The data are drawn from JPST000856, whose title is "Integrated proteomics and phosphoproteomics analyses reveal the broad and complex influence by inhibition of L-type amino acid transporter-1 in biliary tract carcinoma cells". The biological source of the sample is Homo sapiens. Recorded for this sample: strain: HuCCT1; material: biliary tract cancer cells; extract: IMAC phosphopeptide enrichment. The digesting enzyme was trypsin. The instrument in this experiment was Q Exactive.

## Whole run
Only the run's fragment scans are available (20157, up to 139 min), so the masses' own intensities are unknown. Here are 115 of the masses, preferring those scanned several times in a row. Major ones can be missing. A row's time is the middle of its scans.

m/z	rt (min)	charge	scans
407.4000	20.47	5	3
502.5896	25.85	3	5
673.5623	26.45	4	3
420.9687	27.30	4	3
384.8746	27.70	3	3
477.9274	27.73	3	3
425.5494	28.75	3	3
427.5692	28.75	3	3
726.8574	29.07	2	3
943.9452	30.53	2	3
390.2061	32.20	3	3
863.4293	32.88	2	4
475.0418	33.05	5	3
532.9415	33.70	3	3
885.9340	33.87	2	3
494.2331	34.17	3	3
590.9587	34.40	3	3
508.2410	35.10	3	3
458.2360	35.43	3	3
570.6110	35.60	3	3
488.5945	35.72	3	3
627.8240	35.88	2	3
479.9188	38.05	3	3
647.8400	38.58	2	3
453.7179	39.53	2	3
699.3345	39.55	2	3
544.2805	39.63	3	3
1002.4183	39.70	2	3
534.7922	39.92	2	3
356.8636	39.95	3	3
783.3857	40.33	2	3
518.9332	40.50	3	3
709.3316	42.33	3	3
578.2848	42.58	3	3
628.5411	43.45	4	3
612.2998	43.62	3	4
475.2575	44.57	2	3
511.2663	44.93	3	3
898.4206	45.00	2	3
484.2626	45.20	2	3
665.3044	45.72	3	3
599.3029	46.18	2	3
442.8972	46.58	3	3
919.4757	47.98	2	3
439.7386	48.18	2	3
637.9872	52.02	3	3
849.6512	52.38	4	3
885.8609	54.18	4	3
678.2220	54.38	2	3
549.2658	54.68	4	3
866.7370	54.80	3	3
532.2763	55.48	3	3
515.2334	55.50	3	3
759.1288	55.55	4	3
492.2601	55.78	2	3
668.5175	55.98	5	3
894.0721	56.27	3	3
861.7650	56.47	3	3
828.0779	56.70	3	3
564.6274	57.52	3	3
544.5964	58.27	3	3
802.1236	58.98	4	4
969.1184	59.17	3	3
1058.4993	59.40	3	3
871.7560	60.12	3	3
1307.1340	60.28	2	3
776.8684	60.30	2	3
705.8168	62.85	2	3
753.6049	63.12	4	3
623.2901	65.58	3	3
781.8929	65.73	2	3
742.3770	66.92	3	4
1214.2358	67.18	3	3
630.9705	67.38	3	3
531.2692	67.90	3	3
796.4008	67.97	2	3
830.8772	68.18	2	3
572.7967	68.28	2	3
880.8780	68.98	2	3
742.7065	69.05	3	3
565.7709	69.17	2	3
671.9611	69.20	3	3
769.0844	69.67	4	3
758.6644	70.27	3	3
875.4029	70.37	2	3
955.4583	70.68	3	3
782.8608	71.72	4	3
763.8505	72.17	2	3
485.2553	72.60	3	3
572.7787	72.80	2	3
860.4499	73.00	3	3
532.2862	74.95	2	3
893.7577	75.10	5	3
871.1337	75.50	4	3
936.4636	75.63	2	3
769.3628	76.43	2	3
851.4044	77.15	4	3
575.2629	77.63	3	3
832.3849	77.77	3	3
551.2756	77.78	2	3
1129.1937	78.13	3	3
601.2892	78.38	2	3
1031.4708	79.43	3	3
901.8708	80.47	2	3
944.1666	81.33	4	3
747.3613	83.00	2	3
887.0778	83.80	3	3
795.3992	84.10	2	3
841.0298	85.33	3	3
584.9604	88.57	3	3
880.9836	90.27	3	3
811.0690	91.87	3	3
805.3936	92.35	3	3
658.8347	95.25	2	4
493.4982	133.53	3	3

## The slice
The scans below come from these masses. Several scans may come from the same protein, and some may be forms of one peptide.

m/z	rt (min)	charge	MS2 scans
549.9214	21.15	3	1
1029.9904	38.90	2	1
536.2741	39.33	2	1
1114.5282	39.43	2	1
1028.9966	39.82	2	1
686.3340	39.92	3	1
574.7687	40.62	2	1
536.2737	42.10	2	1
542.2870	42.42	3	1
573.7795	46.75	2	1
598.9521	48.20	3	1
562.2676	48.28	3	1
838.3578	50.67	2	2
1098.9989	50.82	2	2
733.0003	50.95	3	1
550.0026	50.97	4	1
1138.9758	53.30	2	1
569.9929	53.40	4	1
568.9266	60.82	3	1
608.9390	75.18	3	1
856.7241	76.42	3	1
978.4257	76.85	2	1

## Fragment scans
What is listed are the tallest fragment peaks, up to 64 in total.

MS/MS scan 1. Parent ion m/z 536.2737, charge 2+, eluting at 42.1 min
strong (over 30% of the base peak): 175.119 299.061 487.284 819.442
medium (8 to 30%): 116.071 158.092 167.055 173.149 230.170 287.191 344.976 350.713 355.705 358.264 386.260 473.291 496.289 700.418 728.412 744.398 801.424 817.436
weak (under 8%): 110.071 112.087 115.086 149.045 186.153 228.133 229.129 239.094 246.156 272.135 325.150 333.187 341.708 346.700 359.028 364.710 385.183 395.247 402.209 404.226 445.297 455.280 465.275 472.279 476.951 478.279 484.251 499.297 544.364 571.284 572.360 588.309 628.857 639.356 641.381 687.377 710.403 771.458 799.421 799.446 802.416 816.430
Peak assignments:
- 112.087: imm R-17
- 158.092: y1-17
- 175.119: y1
- 229.129: y2-17
- 230.170: tag ion
- 246.156: y2
- 287.191: b1
- 333.187: y3
- 358.264: a2
- 386.260: b2
- 402.209: y4-98
- 445.297: a3
- 455.280: b3-18
- 473.291: b3
- 487.284: p-98^2
- 544.364: a4
- 572.360: b4
- 588.309: y6-98
- 641.381: b5-98
- 687.377: y7-98
- 728.412: b6-98
- 799.446: b7-98
Best candidate: [TMT6plex]-GVSVS[Phospho]SAR, probability 0.99
Protein: Keratin, type I cytoskeletal 19 (KRT19, P08727) (or a close relative)

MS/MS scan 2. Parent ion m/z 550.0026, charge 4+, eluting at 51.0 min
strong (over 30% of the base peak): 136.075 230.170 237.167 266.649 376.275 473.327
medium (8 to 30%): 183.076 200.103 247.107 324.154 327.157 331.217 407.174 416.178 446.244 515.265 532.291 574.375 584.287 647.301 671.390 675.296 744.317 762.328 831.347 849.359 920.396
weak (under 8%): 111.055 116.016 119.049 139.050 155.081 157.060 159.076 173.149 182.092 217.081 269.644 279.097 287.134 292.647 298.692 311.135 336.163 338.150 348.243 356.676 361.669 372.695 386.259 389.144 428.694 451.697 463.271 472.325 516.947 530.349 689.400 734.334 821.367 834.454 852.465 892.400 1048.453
Peak assignments:
- 136.075: imm Y
- 159.076: int(SA)
- 200.103: int(AQ)
- 217.081: int(DT)
- 230.170: tag ion
- 237.167: y2^2
- 279.097: int(YD)
- 287.134: int(SAQ)
- 331.217: b1
- 376.275: y1
- 446.244: b2
- 473.327: y2
- 515.265: b3-98
- 574.375: y3
- 671.390: y4-18
- 675.296: b4-98
- 689.400: y4
- 762.328: b5-98
- 834.454: y5-18
- 849.359: b6-98
- 852.465: y5
- 920.396: b7-98
- 1048.453: b8-98
Best candidate: [TMT6plex]-TDS[Phospho]C[Carbamidomethyl]SSAQAQYDTPK[TMT6plex], probability 0.95
Protein: Discoidin, CUB and LCCL domain-containing protein 2 (DCBLD2, Q96PD2)

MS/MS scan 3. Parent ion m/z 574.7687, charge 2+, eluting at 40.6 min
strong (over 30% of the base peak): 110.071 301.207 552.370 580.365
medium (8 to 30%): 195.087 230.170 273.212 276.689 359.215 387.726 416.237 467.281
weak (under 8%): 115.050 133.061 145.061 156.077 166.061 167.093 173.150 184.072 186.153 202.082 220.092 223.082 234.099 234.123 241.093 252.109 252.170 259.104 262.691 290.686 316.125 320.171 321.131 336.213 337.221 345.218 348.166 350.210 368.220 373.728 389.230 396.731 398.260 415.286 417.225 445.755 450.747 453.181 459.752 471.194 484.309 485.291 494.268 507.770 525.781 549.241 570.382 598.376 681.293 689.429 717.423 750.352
Peak assignments:
- 110.071: imm H
- 115.050: y2-18
- 133.061: y2
- 145.061: int(GS)
- 167.093: int(HG-28)
- 195.087: int(HG)
- 202.082: y3-18
- 220.092: y3
- 230.170: tag ion
- 252.109: int(HGG)
- 259.104: y4-18
- 273.212: a1
- 301.207: b1
- 316.125: y5-18
- 359.215: b5-98^2
- 387.726: b6-98^2
- 398.260: b2
- 416.237: b7-98^2
- 453.181: y6-18
- 459.752: b8-98^2
- 467.281: b3-98
- 471.194: y6
- 525.781: p-98^2
- 580.365: b4-98
- 717.423: b5-98
- 750.352: y9-98
Best candidate: [TMT6plex]-APS[Phospho]IHGGSGG, probability 0.98
Protein: Keratin, type I cytoskeletal 19 (KRT19, P08727) (or a close relative)

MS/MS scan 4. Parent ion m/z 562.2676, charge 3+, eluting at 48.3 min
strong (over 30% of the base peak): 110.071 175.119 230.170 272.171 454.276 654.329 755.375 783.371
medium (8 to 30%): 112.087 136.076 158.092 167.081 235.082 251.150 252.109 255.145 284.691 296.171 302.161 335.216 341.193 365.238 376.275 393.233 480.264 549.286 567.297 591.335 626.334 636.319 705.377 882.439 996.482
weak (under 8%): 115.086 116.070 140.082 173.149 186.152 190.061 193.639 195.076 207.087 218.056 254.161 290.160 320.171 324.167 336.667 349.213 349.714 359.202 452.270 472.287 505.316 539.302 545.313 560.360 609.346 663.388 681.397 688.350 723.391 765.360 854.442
Peak assignments:
- 110.071: imm H
- 112.087: imm R-17
- 136.076: imm Y
- 158.092: y1-17
- 175.119: y1
- 230.170: tag ion
- 251.150: int(HL)
- 252.109: int(NH)
- 254.161: y2-18
- 255.145: y2-17
- 272.171: y2
- 296.171: y5-98^2
- 341.193: y3-98
- 365.238: a1
- 393.233: b1
- 452.270: a2
- 454.276: y4-98
- 480.264: b2
- 539.302: a3
- 549.286: b3-18
- 567.297: b3
- 591.335: y5-98
- 626.334: a4
- 636.319: b4-18
- 654.329: b4
- 705.377: y6-98
- 755.375: a5
- 765.360: b5-18
- 783.371: b5
- 854.442: a6
- 882.439: b6
- 996.482: b7
Best candidate: [TMT6plex]-YSSSEVNHLS[Phospho]PR, probability 0.99
Protein: Discoidin, CUB and LCCL domain-containing protein 2 (DCBLD2, Q96PD2)

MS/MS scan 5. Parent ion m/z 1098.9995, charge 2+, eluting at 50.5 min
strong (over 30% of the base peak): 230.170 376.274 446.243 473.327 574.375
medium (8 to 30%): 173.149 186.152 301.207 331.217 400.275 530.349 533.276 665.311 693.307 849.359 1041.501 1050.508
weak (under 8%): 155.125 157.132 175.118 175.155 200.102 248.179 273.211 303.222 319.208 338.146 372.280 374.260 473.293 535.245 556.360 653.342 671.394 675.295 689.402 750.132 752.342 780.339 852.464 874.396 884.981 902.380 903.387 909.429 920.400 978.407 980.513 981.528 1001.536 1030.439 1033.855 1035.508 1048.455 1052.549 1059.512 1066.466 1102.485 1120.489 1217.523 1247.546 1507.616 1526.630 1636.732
Same neutral mass as scan 2, in a different charge state and at about the same time. A modification may sit on another residue here, which would move the fragments between the two sites. The peaks in common include scan 2's b1, b2, y1, y2, y3, y4 and y5.
Peak assignments:
- 200.102: int(AQ)
- 230.170: tag ion
- 303.222: a1
- 331.217: b1
- 376.274: y1
- 446.243: b2
- 473.327: y2
- 533.276: b3
- 556.360: y3-18
- 574.375: y3
- 665.311: a4
- 671.394: y4-18
- 675.295: b4-18
- 689.402: y4
- 693.307: b4
- 752.342: a5
- 780.339: b5
- 849.359: b6-98
- 852.464: y5
- 920.400: b7-98
- 1048.455: b8-98
- 1247.546: b10-98
Best candidate: [TMT6plex]-TDSC[Carbamidomethyl]SS[Phospho]AQAQYDTPK[TMT6plex], probability 0.95
Protein: Discoidin, CUB and LCCL domain-containing protein 2 (DCBLD2, Q96PD2)

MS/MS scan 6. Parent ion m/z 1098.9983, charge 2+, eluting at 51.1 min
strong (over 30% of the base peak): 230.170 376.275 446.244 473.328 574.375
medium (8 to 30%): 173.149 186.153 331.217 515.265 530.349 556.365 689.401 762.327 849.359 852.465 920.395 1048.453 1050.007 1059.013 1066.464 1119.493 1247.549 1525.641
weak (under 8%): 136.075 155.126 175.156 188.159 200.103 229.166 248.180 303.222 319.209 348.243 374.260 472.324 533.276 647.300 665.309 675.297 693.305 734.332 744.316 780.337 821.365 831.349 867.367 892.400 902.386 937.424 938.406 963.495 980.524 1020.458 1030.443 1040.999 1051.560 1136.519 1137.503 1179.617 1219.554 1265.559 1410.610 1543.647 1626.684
Same neutral mass as scan 2, in a different charge state and at about the same time. A modification may sit on another residue here, which would move the fragments between the two sites. Shared peaks include that scan's b1, b2, y1, y2, y3, y4 and y5.
Peak assignments:
- 136.075: imm Y
- 200.103: int(AQ)
- 230.170: tag ion
- 303.222: a1
- 331.217: b1
- 376.275: y1
- 446.244: b2
- 473.328: y2
- 515.265: b3-18
- 533.276: b3
- 556.365: y3-18
- 574.375: y3
- 665.309: a4
- 675.297: b4-18
- 689.401: y4
- 693.305: b4
- 762.327: b5-18
- 780.337: b5
- 849.359: b6-98
- 852.465: y5
- 867.367: y13-18^2
- 920.395: b7-98
- 963.495: y6-17
- 980.524: y6
- 1048.453: b8-98
- 1050.007: p-98^2
- 1051.560: y7
- 1119.493: b9-98
- 1179.617: y8
- 1247.549: b10-98
- 1410.610: b11-98
- 1525.641: b12-98
- 1626.684: b13-98
Best candidate: [TMT6plex]-TDSC[Carbamidomethyl]SS[Phospho]AQAQYDTPK[TMT6plex], probability 0.95 / [TMT6plex]-TDSC[Carbamidomethyl]S[Phospho]SAQAQYDTPK[TMT6plex], probability 0.05
Same sequence; the site is what is uncertain.
Protein: Discoidin, CUB and LCCL domain-containing protein 2 (DCBLD2, Q96PD2)

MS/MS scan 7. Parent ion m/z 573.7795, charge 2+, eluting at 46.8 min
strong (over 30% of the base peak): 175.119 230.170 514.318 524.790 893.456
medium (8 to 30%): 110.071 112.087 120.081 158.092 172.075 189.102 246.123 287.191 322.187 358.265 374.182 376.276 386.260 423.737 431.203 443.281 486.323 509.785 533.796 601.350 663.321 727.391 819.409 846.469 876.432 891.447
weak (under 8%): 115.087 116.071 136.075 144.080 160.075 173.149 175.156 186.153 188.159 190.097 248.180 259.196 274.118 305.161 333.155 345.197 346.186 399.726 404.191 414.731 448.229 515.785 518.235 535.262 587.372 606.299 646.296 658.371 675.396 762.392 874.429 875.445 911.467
Peak assignments:
- 112.087: imm R-17
- 120.081: imm F
- 158.092: y1-17
- 175.119: y1
- 230.170: tag ion
- 259.196: a1
- 287.191: b1
- 305.161: y2-17
- 322.187: y2
- 358.265: a2
- 386.260: b2
- 443.281: b3
- 448.229: y4-98
- 486.323: a4
- 514.318: b4
- 524.790: p-98^2
- 535.262: y5-98
- 601.350: b5
- 606.299: y6-98
- 658.371: b6
- 663.321: y7-98
- 727.391: b7-98
- 762.392: y8-98
Best candidate: [TMT6plex]-GVGASGS[Phospho]FR, probability 0.99
Protein: Histone H1.0 (H1-0, P07305)

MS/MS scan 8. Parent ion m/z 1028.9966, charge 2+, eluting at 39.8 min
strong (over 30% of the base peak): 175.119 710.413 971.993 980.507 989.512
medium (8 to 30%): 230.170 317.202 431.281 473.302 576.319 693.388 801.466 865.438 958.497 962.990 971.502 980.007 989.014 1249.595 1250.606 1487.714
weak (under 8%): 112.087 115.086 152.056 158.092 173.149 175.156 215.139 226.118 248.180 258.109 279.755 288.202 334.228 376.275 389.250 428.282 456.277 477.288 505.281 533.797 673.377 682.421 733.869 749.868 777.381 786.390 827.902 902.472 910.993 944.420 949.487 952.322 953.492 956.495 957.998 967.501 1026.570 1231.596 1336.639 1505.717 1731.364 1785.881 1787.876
Peak assignments:
- 112.087: imm R-17
- 158.092: y1-17
- 175.119: y1
- 230.170: tag ion
- 258.109: int(AEG)
- 288.202: y2
- 317.202: b1
- 389.250: y3
- 456.277: b2-17
- 473.302: b2
- 710.413: b5-98
- 865.438: y9
- 980.007: p-98^2
- 1231.596: y13-18
Best candidate: [TMT6plex]-SRPGT[Phospho]PSAEGGSTSSTLR, probability 0.90
Protein: General transcription factor IIF subunit 1 (GTF2F1, P35269)

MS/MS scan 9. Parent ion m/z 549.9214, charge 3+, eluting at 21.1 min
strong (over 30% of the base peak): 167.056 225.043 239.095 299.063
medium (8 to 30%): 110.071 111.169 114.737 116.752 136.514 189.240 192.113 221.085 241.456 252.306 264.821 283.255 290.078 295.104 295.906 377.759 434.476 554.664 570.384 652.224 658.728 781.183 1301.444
Peak assignments: no assignments
Best candidate: unassigned

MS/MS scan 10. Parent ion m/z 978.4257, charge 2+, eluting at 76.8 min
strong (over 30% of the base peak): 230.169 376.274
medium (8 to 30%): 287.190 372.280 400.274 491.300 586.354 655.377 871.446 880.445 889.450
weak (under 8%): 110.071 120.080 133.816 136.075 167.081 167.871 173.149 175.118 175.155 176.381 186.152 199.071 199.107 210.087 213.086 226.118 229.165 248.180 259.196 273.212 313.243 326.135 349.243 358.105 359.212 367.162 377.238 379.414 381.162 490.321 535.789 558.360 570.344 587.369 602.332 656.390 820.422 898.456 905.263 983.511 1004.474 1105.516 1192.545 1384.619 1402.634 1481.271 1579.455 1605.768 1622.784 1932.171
Peak assignments:
- 230.169: tag ion
- 259.196: a1
- 287.190: b1
- 372.280: a2
- 376.274: y1
- 400.274: b2
- 491.300: y2
- 558.360: a3
- 586.354: b3
- 602.332: y3-18
- 655.377: b4-98
- 820.422: y5
- 871.446: b6-98
- 889.450: y6-98
- 1004.474: y7-98
- 1105.516: y8-98
Best candidate: [TMT6plex]-GLWS[Phospho]TDS[Phospho]AEEDK[TMT6plex], probability 0.98
Protein: M-phase phosphoprotein 8 (MPHOSPH8, Q99549)

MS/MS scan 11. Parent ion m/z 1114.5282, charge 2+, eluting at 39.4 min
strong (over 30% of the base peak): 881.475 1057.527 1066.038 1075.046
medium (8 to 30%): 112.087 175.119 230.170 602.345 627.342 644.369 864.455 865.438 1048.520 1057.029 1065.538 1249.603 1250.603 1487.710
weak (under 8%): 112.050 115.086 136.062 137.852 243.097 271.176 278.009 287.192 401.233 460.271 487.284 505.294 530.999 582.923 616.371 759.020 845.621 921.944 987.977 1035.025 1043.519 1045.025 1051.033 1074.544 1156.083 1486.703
Compared with scan 8, the neutral mass is about 171.06 Da heavier. Recurring here: scan 8's y1 and y9. Shifted by that mass: scan 8's b2 to 644.369 (b4 here).
Peak assignments:
- 112.087: imm R-17
- 175.119: y1
- 230.170: tag ion
- 271.176: y2-17
- 287.192: b1
- 401.233: b2
- 460.271: a3
- 616.371: a4
- 627.342: b4-17
- 644.369: b4
- 865.438: y9
- 881.475: b7-98
- 921.944: b18-98^2
- 1065.538: p-98^2
- 1249.603: y13
- 1250.603: y13 M+1
- 1486.703: y16-98
Best candidate: [TMT6plex]-GNSRPGT[Phospho]PSAEGGSTSSTLR, probability 0.90
Protein: General transcription factor IIF subunit 1 (GTF2F1, P35269)

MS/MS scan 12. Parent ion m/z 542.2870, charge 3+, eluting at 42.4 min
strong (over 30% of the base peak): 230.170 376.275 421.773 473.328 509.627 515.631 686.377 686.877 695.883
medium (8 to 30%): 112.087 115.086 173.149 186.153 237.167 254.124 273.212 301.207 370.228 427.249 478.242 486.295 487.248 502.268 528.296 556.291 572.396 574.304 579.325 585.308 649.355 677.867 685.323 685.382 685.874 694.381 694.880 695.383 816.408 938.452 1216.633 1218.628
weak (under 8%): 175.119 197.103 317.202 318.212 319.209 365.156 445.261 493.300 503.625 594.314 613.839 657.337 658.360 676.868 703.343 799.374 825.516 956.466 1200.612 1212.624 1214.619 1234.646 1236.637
Peak assignments:
- 112.087: imm R-17
- 230.170: tag ion
- 237.167: y2^2
- 273.212: a1
- 301.207: b1
- 370.228: b2-98
- 376.275: y1
- 421.773: y6^2
- 427.249: b3-98
- 473.328: y2
- 478.242: b8-98^2
- 486.295: y7^2
- 509.627: p-98^3
- 556.291: b4-98
- 572.396: y3
- 579.325: y9^2
- 613.839: y10-98^2
- 799.374: b7-98
- 825.516: y6-17
Best candidate: [TMT6plex]-AS[Phospho]GEEGGRVPK[TMT6plex], probability 0.99
Protein: General transcription factor IIF subunit 1 (GTF2F1, P35269)

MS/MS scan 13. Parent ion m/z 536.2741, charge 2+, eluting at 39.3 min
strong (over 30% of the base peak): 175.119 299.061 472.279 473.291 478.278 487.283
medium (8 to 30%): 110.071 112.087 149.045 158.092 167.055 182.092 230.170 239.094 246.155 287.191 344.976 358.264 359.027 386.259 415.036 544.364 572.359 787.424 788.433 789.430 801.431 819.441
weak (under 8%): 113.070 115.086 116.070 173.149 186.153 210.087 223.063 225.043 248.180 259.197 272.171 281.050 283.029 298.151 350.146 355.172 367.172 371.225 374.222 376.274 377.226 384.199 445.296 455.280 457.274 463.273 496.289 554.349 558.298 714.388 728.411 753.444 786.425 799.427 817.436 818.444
Same precursor as scan 1, but 3 min earlier. Recurring here: scan 1's b1, b2, b3, b4, y1 and y2.
Peak assignments:
- 112.087: imm R-17
- 158.092: y1-17
- 175.119: y1
- 230.170: tag ion
- 246.155: y2
- 259.197: a1
- 287.191: b1
- 358.264: a2
- 386.259: b2
- 445.296: a3
- 455.280: b3-18
- 473.291: b3
- 487.283: p-98^2
- 544.364: a4
- 554.349: b4-18
- 572.359: b4
- 728.411: b6-98
Best candidate: [TMT6plex]-GVSVS[Phospho]SAR, probability 0.85 / [TMT6plex]-GVSVSS[Phospho]AR, probability 0.10
Same sequence; the site is what is uncertain.
Protein: Keratin, type I cytoskeletal 19 (KRT19, P08727) (or a close relative)

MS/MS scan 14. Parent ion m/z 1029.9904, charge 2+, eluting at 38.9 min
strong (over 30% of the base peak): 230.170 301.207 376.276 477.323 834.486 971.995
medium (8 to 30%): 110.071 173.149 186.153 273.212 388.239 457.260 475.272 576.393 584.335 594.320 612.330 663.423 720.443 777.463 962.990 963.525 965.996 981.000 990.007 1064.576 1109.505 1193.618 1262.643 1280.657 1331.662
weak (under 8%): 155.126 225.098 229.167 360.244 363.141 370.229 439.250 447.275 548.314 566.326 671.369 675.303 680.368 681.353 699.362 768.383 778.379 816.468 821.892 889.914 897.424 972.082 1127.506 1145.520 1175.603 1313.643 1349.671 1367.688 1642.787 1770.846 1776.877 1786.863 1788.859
Peak assignments:
- 110.071: imm H
- 230.170: tag ion
- 273.212: a1
- 301.207: b1
- 360.244: a2
- 370.229: b2-18
- 376.276: y1
- 388.239: b2
- 447.275: a3
- 457.260: b3-18
- 475.272: b3
- 477.323: y2
- 584.335: a4
- 594.320: b4-18
- 612.330: b4
- 671.369: a5
- 681.353: b5-18
- 699.362: b5
- 981.000: p-98^2
- 1262.643: y9-98
- 1349.671: y10-98
Best candidate: [TMT6plex]-ASSHSPS[Phospho]S[Phospho]QPNLTK[TMT6plex], probability 0.50 / [TMT6plex]-ASSSHPS[Phospho]S[Phospho]QPNLTK[TMT6plex], probability 0.15
Two adjacent residues could be the other way round.

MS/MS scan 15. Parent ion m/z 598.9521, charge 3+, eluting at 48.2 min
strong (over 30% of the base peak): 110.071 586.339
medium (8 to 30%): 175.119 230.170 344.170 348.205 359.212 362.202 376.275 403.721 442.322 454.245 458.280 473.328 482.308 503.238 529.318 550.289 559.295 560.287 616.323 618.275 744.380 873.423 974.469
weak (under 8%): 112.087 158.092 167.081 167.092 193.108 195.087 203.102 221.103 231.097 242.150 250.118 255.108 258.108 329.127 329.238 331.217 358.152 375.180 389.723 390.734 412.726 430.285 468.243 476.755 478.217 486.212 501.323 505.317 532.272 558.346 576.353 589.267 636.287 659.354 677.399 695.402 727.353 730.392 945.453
Peak assignments:
- 110.071: imm H
- 112.087: imm R-17
- 158.092: y1-17
- 167.092: int(GH-28)
- 175.119: y1
- 195.087: int(GH)
- 203.102: int(TE-28)
- 230.170: tag ion
- 231.097: int(TE)
- 242.150: int(QL)
- 258.108: int(EQ)
- 331.217: a1
- 359.212: b1
- 362.202: b5^2
- 375.180: y3-98
- 403.721: b6-18^2
- 412.726: b6^2
- 430.285: a2
- 458.280: b2
- 468.243: b7-18^2
- 501.323: a3
- 503.238: y4-98
- 529.318: b3
- 532.272: b8-18^2
- 558.346: a4
- 586.339: b4
- 616.323: y5-98
- 744.380: y6-98
- 873.423: y7-98
- 974.469: y8-98
Best candidate: [TMT6plex]-EVAGHTEQLQMS[Phospho]R, probability 0.99
Protein: Keratin, type I cytoskeletal 19 (KRT19, P08727) (or a close relative)

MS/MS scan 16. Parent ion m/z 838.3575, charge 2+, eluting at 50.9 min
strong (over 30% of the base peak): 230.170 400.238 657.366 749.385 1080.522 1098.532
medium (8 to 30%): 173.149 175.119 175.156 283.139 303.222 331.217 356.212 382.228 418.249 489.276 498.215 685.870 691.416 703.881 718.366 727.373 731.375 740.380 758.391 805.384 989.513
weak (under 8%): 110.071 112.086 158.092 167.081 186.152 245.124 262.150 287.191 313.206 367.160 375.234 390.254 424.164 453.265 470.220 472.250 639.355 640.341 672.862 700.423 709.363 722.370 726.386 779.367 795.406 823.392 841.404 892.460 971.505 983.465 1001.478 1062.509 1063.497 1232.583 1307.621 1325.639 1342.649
Peak assignments:
- 112.086: imm R-17
- 158.092: y1-17
- 175.119: y1
- 230.170: tag ion
- 245.124: y2-17
- 262.150: y2
- 283.139: int(PAN)
- 303.222: a1
- 331.217: b1
- 375.234: y3
- 400.238: b2-98
- 470.220: a2
- 472.250: y4-17
- 489.276: y4
- 498.215: b2
- 639.355: y6-18
- 640.341: y6-17
- 657.366: y6
- 726.386: y7-98
- 983.465: y9-98
- 1080.522: y10-98
Best candidate: [TMT6plex]-TS[Phospho]PPC[Carbamidomethyl]S[Phospho]PANLSR, probability 0.99
Protein: Choline-phosphate cytidylyltransferase A (PCYT1A, P49585)

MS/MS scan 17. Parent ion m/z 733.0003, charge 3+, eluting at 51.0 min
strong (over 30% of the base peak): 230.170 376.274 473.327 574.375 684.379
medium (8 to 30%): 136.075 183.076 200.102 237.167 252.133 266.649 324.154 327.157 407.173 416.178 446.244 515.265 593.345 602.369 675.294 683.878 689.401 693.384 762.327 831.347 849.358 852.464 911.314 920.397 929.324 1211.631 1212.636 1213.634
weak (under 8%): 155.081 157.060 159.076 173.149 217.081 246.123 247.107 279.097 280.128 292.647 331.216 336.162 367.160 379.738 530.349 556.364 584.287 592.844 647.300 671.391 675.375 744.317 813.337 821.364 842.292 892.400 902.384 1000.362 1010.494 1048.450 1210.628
Same neutral mass as scan 2, at another charge and at about the same time. Shared peaks include that scan's b1, b2, y1, y2, y2^2, y3, y4 and y5.
Peak assignments:
- 136.075: imm Y
- 159.076: int(SA)
- 200.102: int(AQ)
- 217.081: int(DT)
- 230.170: tag ion
- 237.167: y2^2
- 279.097: int(YD)
- 331.216: b1
- 376.274: y1
- 446.244: b2
- 473.327: y2
- 515.265: b3-98
- 556.364: y3-18
- 574.375: y3
- 671.391: y4-18
- 675.294: b4-98
- 689.401: y4
- 762.327: b5-98
- 842.292: b5-18
- 849.358: b6-98
- 852.464: y5
- 920.397: b7-98
- 929.324: b6-18
- 1000.362: b7-18
- 1048.450: b8-98
Best candidate: [TMT6plex]-TDS[Phospho]C[Carbamidomethyl]SSAQAQYDTPK[TMT6plex], probability 0.98
Protein: Discoidin, CUB and LCCL domain-containing protein 2 (DCBLD2, Q96PD2)

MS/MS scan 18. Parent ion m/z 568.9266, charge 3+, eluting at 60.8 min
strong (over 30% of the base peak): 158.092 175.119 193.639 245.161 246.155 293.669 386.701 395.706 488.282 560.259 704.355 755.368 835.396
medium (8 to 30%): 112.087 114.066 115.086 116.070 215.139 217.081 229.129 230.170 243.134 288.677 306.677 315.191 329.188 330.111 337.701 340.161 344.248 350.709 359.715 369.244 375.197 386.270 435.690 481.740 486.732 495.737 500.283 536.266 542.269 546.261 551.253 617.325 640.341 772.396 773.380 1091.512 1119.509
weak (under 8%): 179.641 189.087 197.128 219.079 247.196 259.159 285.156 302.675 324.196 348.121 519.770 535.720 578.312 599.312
Peak assignments:
- 112.087: imm R-17
- 158.092: y1-17
- 175.119: y1
- 189.087: int(SE-28)
- 193.639: b1^2
- 215.139: int(EI-28)
- 217.081: int(SE)
- 219.079: int(MS)
- 229.129: y2-17
- 230.170: tag ion
- 243.134: int(EI)
- 246.155: y2
- 259.159: b2^2
- 293.669: b3-98^2
- 329.188: b4-98^2
- 330.111: int(MSE-18)
- 348.121: int(MSE)
- 375.197: y3
- 386.270: b1
- 386.701: b5-98^2
- 435.690: b5^2
- 488.282: y4
- 495.737: b7-98^2
- 500.283: b2-17
- 535.720: b7-18^2
- 536.266: p-98^3
- 560.259: b8-98^2
- 599.312: y5-18
- 617.325: y5
- 704.355: y6
- 772.396: b5-98
- 835.396: y7
- 1119.509: b8-98
Best candidate: [TMT6plex]-RMS[Phospho]ADMSEIEAR, probability 0.99
Protein: Mitogen-activated protein kinase kinase kinase 7 (MAP3K7, O43318)

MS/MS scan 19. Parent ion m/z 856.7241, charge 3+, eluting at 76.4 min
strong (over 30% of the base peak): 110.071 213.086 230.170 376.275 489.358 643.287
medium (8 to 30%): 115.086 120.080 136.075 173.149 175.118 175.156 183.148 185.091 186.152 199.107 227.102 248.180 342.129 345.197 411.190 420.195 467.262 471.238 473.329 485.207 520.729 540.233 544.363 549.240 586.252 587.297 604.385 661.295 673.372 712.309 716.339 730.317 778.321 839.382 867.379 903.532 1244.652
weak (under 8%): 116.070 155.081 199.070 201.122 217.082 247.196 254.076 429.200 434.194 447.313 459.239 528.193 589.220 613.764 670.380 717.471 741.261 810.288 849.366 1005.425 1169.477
Peak assignments:
- 110.071: imm H
- 120.080: imm F
- 185.091: int(PD-28)
- 199.107: int(PE-28)
- 213.086: int(PD)
- 227.102: int(PE)
- 230.170: tag ion
- 342.129: int(PED)
- 345.197: b1
- 376.275: y1
- 434.194: b7-98^2
- 471.238: b3-98
- 489.358: y2
- 528.193: int(PEDAD)
- 540.233: b9-98^2
- 586.252: int(PDFPE)
- 589.220: b9^2
- 604.385: y3
- 613.764: b10-98^2
- 643.287: b5-98
- 717.471: y4
- 730.317: b6-98
- 741.261: b5
- 810.288: b6-18
- 867.379: b7-98
- 903.532: y6
- 1244.652: y9
Best candidate: [TMT6plex]-DGS[Phospho]GDSHPDFPEDADIDLK[TMT6plex], probability 0.98
Protein: Peptidyl-prolyl cis-trans isomerase D (PPID, Q08752)

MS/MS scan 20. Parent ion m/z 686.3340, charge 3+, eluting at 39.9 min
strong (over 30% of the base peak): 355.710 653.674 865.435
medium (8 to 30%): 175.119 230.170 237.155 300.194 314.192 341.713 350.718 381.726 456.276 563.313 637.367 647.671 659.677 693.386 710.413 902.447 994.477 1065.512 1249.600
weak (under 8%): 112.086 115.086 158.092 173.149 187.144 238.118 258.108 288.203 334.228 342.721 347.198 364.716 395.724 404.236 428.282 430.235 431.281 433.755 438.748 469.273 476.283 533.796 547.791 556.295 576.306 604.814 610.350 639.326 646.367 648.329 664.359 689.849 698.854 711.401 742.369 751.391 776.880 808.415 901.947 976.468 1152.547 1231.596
Same neutral mass as scan 8, in a different charge state and at about the same time. Shared peaks include that scan's y1, y2 and y9.
Peak assignments:
- 112.086: imm R-17
- 158.092: y1-17
- 175.119: y1
- 230.170: tag ion
- 237.155: b2^2
- 258.108: int(AEG)
- 288.203: y2
- 314.192: b4^2
- 355.710: b5-98^2
- 404.236: b6-98^2
- 456.276: b2-17
- 476.283: y4
- 547.791: b9-98^2
- 563.313: y5
- 576.306: b10-98^2
- 604.814: b11-98^2
- 610.350: b4-17
- 648.329: b12-98^2
- 653.674: p-98^3
- 664.359: y6
- 698.854: b13-98^2
- 710.413: b5-98
- 742.369: b14-98^2
- 751.391: y7
- 808.415: y8
- 865.435: y9
- 976.468: y10-18
- 994.477: y10
- 1065.512: y11
- 1152.547: y12
- 1231.596: y13-18
Best candidate: [TMT6plex]-SRPGT[Phospho]PSAEGGSTSSTLR, probability 0.99
Protein: General transcription factor IIF subunit 1 (GTF2F1, P35269)

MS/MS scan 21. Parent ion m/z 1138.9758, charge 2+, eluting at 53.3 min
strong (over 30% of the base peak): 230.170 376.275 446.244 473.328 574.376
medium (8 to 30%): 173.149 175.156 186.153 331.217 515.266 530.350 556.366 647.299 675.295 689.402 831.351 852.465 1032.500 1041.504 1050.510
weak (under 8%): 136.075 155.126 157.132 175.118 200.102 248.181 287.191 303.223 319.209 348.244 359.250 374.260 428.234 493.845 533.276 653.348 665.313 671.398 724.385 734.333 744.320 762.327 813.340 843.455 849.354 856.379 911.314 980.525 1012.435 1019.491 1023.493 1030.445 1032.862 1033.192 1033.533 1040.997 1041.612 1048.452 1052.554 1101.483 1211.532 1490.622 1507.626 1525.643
Relative to scan 5, this peptide measures about 79.95 Da heavier. Shared peaks include that scan's b1, b2, b3, y1, y2, y3, y4 and y5.
Peak assignments:
- 136.075: imm Y
- 200.102: int(AQ)
- 230.170: tag ion
- 303.223: a1
- 331.217: b1
- 359.250: y1-17
- 376.275: y1
- 428.234: b2-18
- 446.244: b2
- 473.328: y2
- 515.266: b3-18
- 533.276: b3
- 556.366: y3-18
- 574.376: y3
- 671.398: y4-18
- 675.295: b4-18
- 689.402: y4
- 762.327: b5-98
- 852.465: y5
- 980.525: y6
Best candidate: [TMT6plex]-TDSC[Carbamidomethyl]S[Phospho]S[Phospho]AQAQYDTPK[TMT6plex], probability 0.90 / [TMT6plex]-TDS[Phospho]C[Carbamidomethyl]SS[Phospho]AQAQYDTPK[TMT6plex], probability 0.05
Same sequence; the site is what is uncertain.
Protein: Discoidin, CUB and LCCL domain-containing protein 2 (DCBLD2, Q96PD2)

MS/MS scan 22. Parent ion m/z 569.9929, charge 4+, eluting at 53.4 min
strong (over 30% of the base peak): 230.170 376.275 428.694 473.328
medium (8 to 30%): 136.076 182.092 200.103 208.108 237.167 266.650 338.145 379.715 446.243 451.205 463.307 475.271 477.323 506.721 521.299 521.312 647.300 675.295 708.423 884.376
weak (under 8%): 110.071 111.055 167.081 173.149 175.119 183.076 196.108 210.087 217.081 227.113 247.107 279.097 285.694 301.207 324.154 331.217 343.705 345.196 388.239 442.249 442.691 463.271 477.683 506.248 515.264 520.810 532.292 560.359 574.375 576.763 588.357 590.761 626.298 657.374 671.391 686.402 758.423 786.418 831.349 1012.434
Peak assignments:
- 136.076: imm Y
- 200.103: int(AQ)
- 217.081: int(DT)
- 230.170: tag ion
- 237.167: y2^2
- 279.097: int(YD)
- 331.217: b1
- 376.275: y1
- 446.243: b2
- 473.328: y2
- 515.264: b3-98
- 574.375: y3
- 671.391: y4-18
- 675.295: b4-98
Best candidate: [TMT6plex]-TDS[Phospho]C[Carbamidomethyl]SS[Phospho]AQAQYDTPK[TMT6plex], probability 0.40 / [TMT6plex]-TDS[Phospho]C[Carbamidomethyl]S[Phospho]SAQAQYDTPK[TMT6plex], probability 0.30 / [TMT6plex]-TDS[Phospho]C[Carbamidomethyl]SSAQAQY[Phospho]DTPK[TMT6plex], probability 0.10 / [TMT6plex]-TDSC[Carbamidomethyl]S[Phospho]S[Phospho]AQAQYDTPK[TMT6plex], probability 0.05
Same sequence; the site is what is uncertain.
Protein: Discoidin, CUB and LCCL domain-containing protein 2 (DCBLD2, Q96PD2)

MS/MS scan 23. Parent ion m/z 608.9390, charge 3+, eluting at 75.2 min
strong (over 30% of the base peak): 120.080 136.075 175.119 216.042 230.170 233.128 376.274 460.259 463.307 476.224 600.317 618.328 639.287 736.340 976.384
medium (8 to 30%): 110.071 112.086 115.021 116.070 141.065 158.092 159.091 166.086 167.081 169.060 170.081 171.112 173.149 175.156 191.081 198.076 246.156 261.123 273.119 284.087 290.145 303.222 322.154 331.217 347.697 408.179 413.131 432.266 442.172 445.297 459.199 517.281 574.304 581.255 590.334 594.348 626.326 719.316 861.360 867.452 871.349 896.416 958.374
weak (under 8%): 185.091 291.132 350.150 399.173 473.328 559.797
Peak assignments:
- 112.086: imm R-17
- 136.075: imm Y
- 158.092: y1-17
- 159.091: imm W
- 175.119: y1
- 216.042: imm Y(ph)
- 230.170: tag ion
- 233.128: int(PY-28)
- 261.123: int(PY)
- 273.119: y2-17
- 290.145: y2
- 303.222: a1
- 322.154: int(YW-28)
- 331.217: b1
- 350.150: int(YW)
- 432.266: a2
- 459.199: y3-17
- 460.259: b2
- 476.224: y3
- 517.281: b3
- 590.334: a4
- 600.317: b4-18
- 618.328: b4
- 639.287: y4
- 719.316: y5-17
- 736.340: y5
- 861.360: b5
- 958.374: b6-18
- 976.384: b6
Best candidate: [TMT6plex]-TEGTY[Phospho]DLPYWDR, probability 0.98
Protein: Discoidin, CUB and LCCL domain-containing protein 2 (DCBLD2, Q96PD2)

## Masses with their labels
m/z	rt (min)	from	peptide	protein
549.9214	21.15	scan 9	not assigned	-
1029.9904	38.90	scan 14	[TMT6plex]-ASSHSPS[Phospho]S[Phospho]QPNLTK[TMT6plex] (uncertain)	-
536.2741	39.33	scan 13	[TMT6plex]-GVSVS[Phospho]SAR (site uncertain)	KRT19 (or a close relative)
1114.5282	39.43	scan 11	[TMT6plex]-GNSRPGT[Phospho]PSAEGGSTSSTLR	GTF2F1
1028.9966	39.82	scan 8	[TMT6plex]-SRPGT[Phospho]PSAEGGSTSSTLR	GTF2F1
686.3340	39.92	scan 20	[TMT6plex]-SRPGT[Phospho]PSAEGGSTSSTLR	GTF2F1
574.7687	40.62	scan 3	[TMT6plex]-APS[Phospho]IHGGSGG	KRT19 (or a close relative)
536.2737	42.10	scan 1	[TMT6plex]-GVSVS[Phospho]SAR	KRT19 (or a close relative)
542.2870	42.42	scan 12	[TMT6plex]-AS[Phospho]GEEGGRVPK[TMT6plex]	GTF2F1
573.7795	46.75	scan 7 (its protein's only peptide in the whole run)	[TMT6plex]-GVGASGS[Phospho]FR	H1-0 (rests on one peptide)
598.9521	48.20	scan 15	[TMT6plex]-EVAGHTEQLQMS[Phospho]R	KRT19 (or a close relative)
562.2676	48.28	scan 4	[TMT6plex]-YSSSEVNHLS[Phospho]PR	DCBLD2
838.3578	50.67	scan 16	[TMT6plex]-TS[Phospho]PPC[Carbamidomethyl]S[Phospho]PANLSR	PCYT1A
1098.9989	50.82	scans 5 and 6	[TMT6plex]-TDSC[Carbamidomethyl]SS[Phospho]AQAQYDTPK[TMT6plex]	DCBLD2
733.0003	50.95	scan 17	[TMT6plex]-TDS[Phospho]C[Carbamidomethyl]SSAQAQYDTPK[TMT6plex]	DCBLD2
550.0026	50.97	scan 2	[TMT6plex]-TDS[Phospho]C[Carbamidomethyl]SSAQAQYDTPK[TMT6plex]	DCBLD2
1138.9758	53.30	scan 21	[TMT6plex]-TDSC[Carbamidomethyl]S[Phospho]S[Phospho]AQAQYDTPK[TMT6plex] (site uncertain)	DCBLD2
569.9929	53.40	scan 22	[TMT6plex]-TDS[Phospho]C[Carbamidomethyl]SS[Phospho]AQAQYDTPK[TMT6plex] (site uncertain)	DCBLD2
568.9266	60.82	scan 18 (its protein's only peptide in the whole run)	[TMT6plex]-RMS[Phospho]ADMSEIEAR	MAP3K7 (rests on one peptide)
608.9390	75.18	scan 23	[TMT6plex]-TEGTY[Phospho]DLPYWDR	DCBLD2
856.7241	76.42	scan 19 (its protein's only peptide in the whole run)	[TMT6plex]-DGS[Phospho]GDSHPDFPEDADIDLK[TMT6plex]	PPID (rests on one peptide)
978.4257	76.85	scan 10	[TMT6plex]-GLWS[Phospho]TDS[Phospho]AEEDK[TMT6plex]	MPHOSPH8

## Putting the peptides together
- Scans 1, 3, 13 and 15: 3 peptides of Keratin, type I cytoskeletal 19 (KRT19, P08727). These scans cover residues 33-42, 44-51 and 281-293 of its 400 residues.
- Scans 2, 4, 5, 6, 17, 21, 22 and 23: 3 peptides of Discoidin, CUB and LCCL domain-containing protein 2 (DCBLD2, Q96PD2). These scans cover residues 561-572, 597-608 and 722-736 of its 775 residues.
- Scans 8, 11, 12 and 20: 3 peptides of General transcription factor IIF subunit 1 (GTF2F1, P35269). These scans cover residues 223-233 and 383-402 of its 517 residues.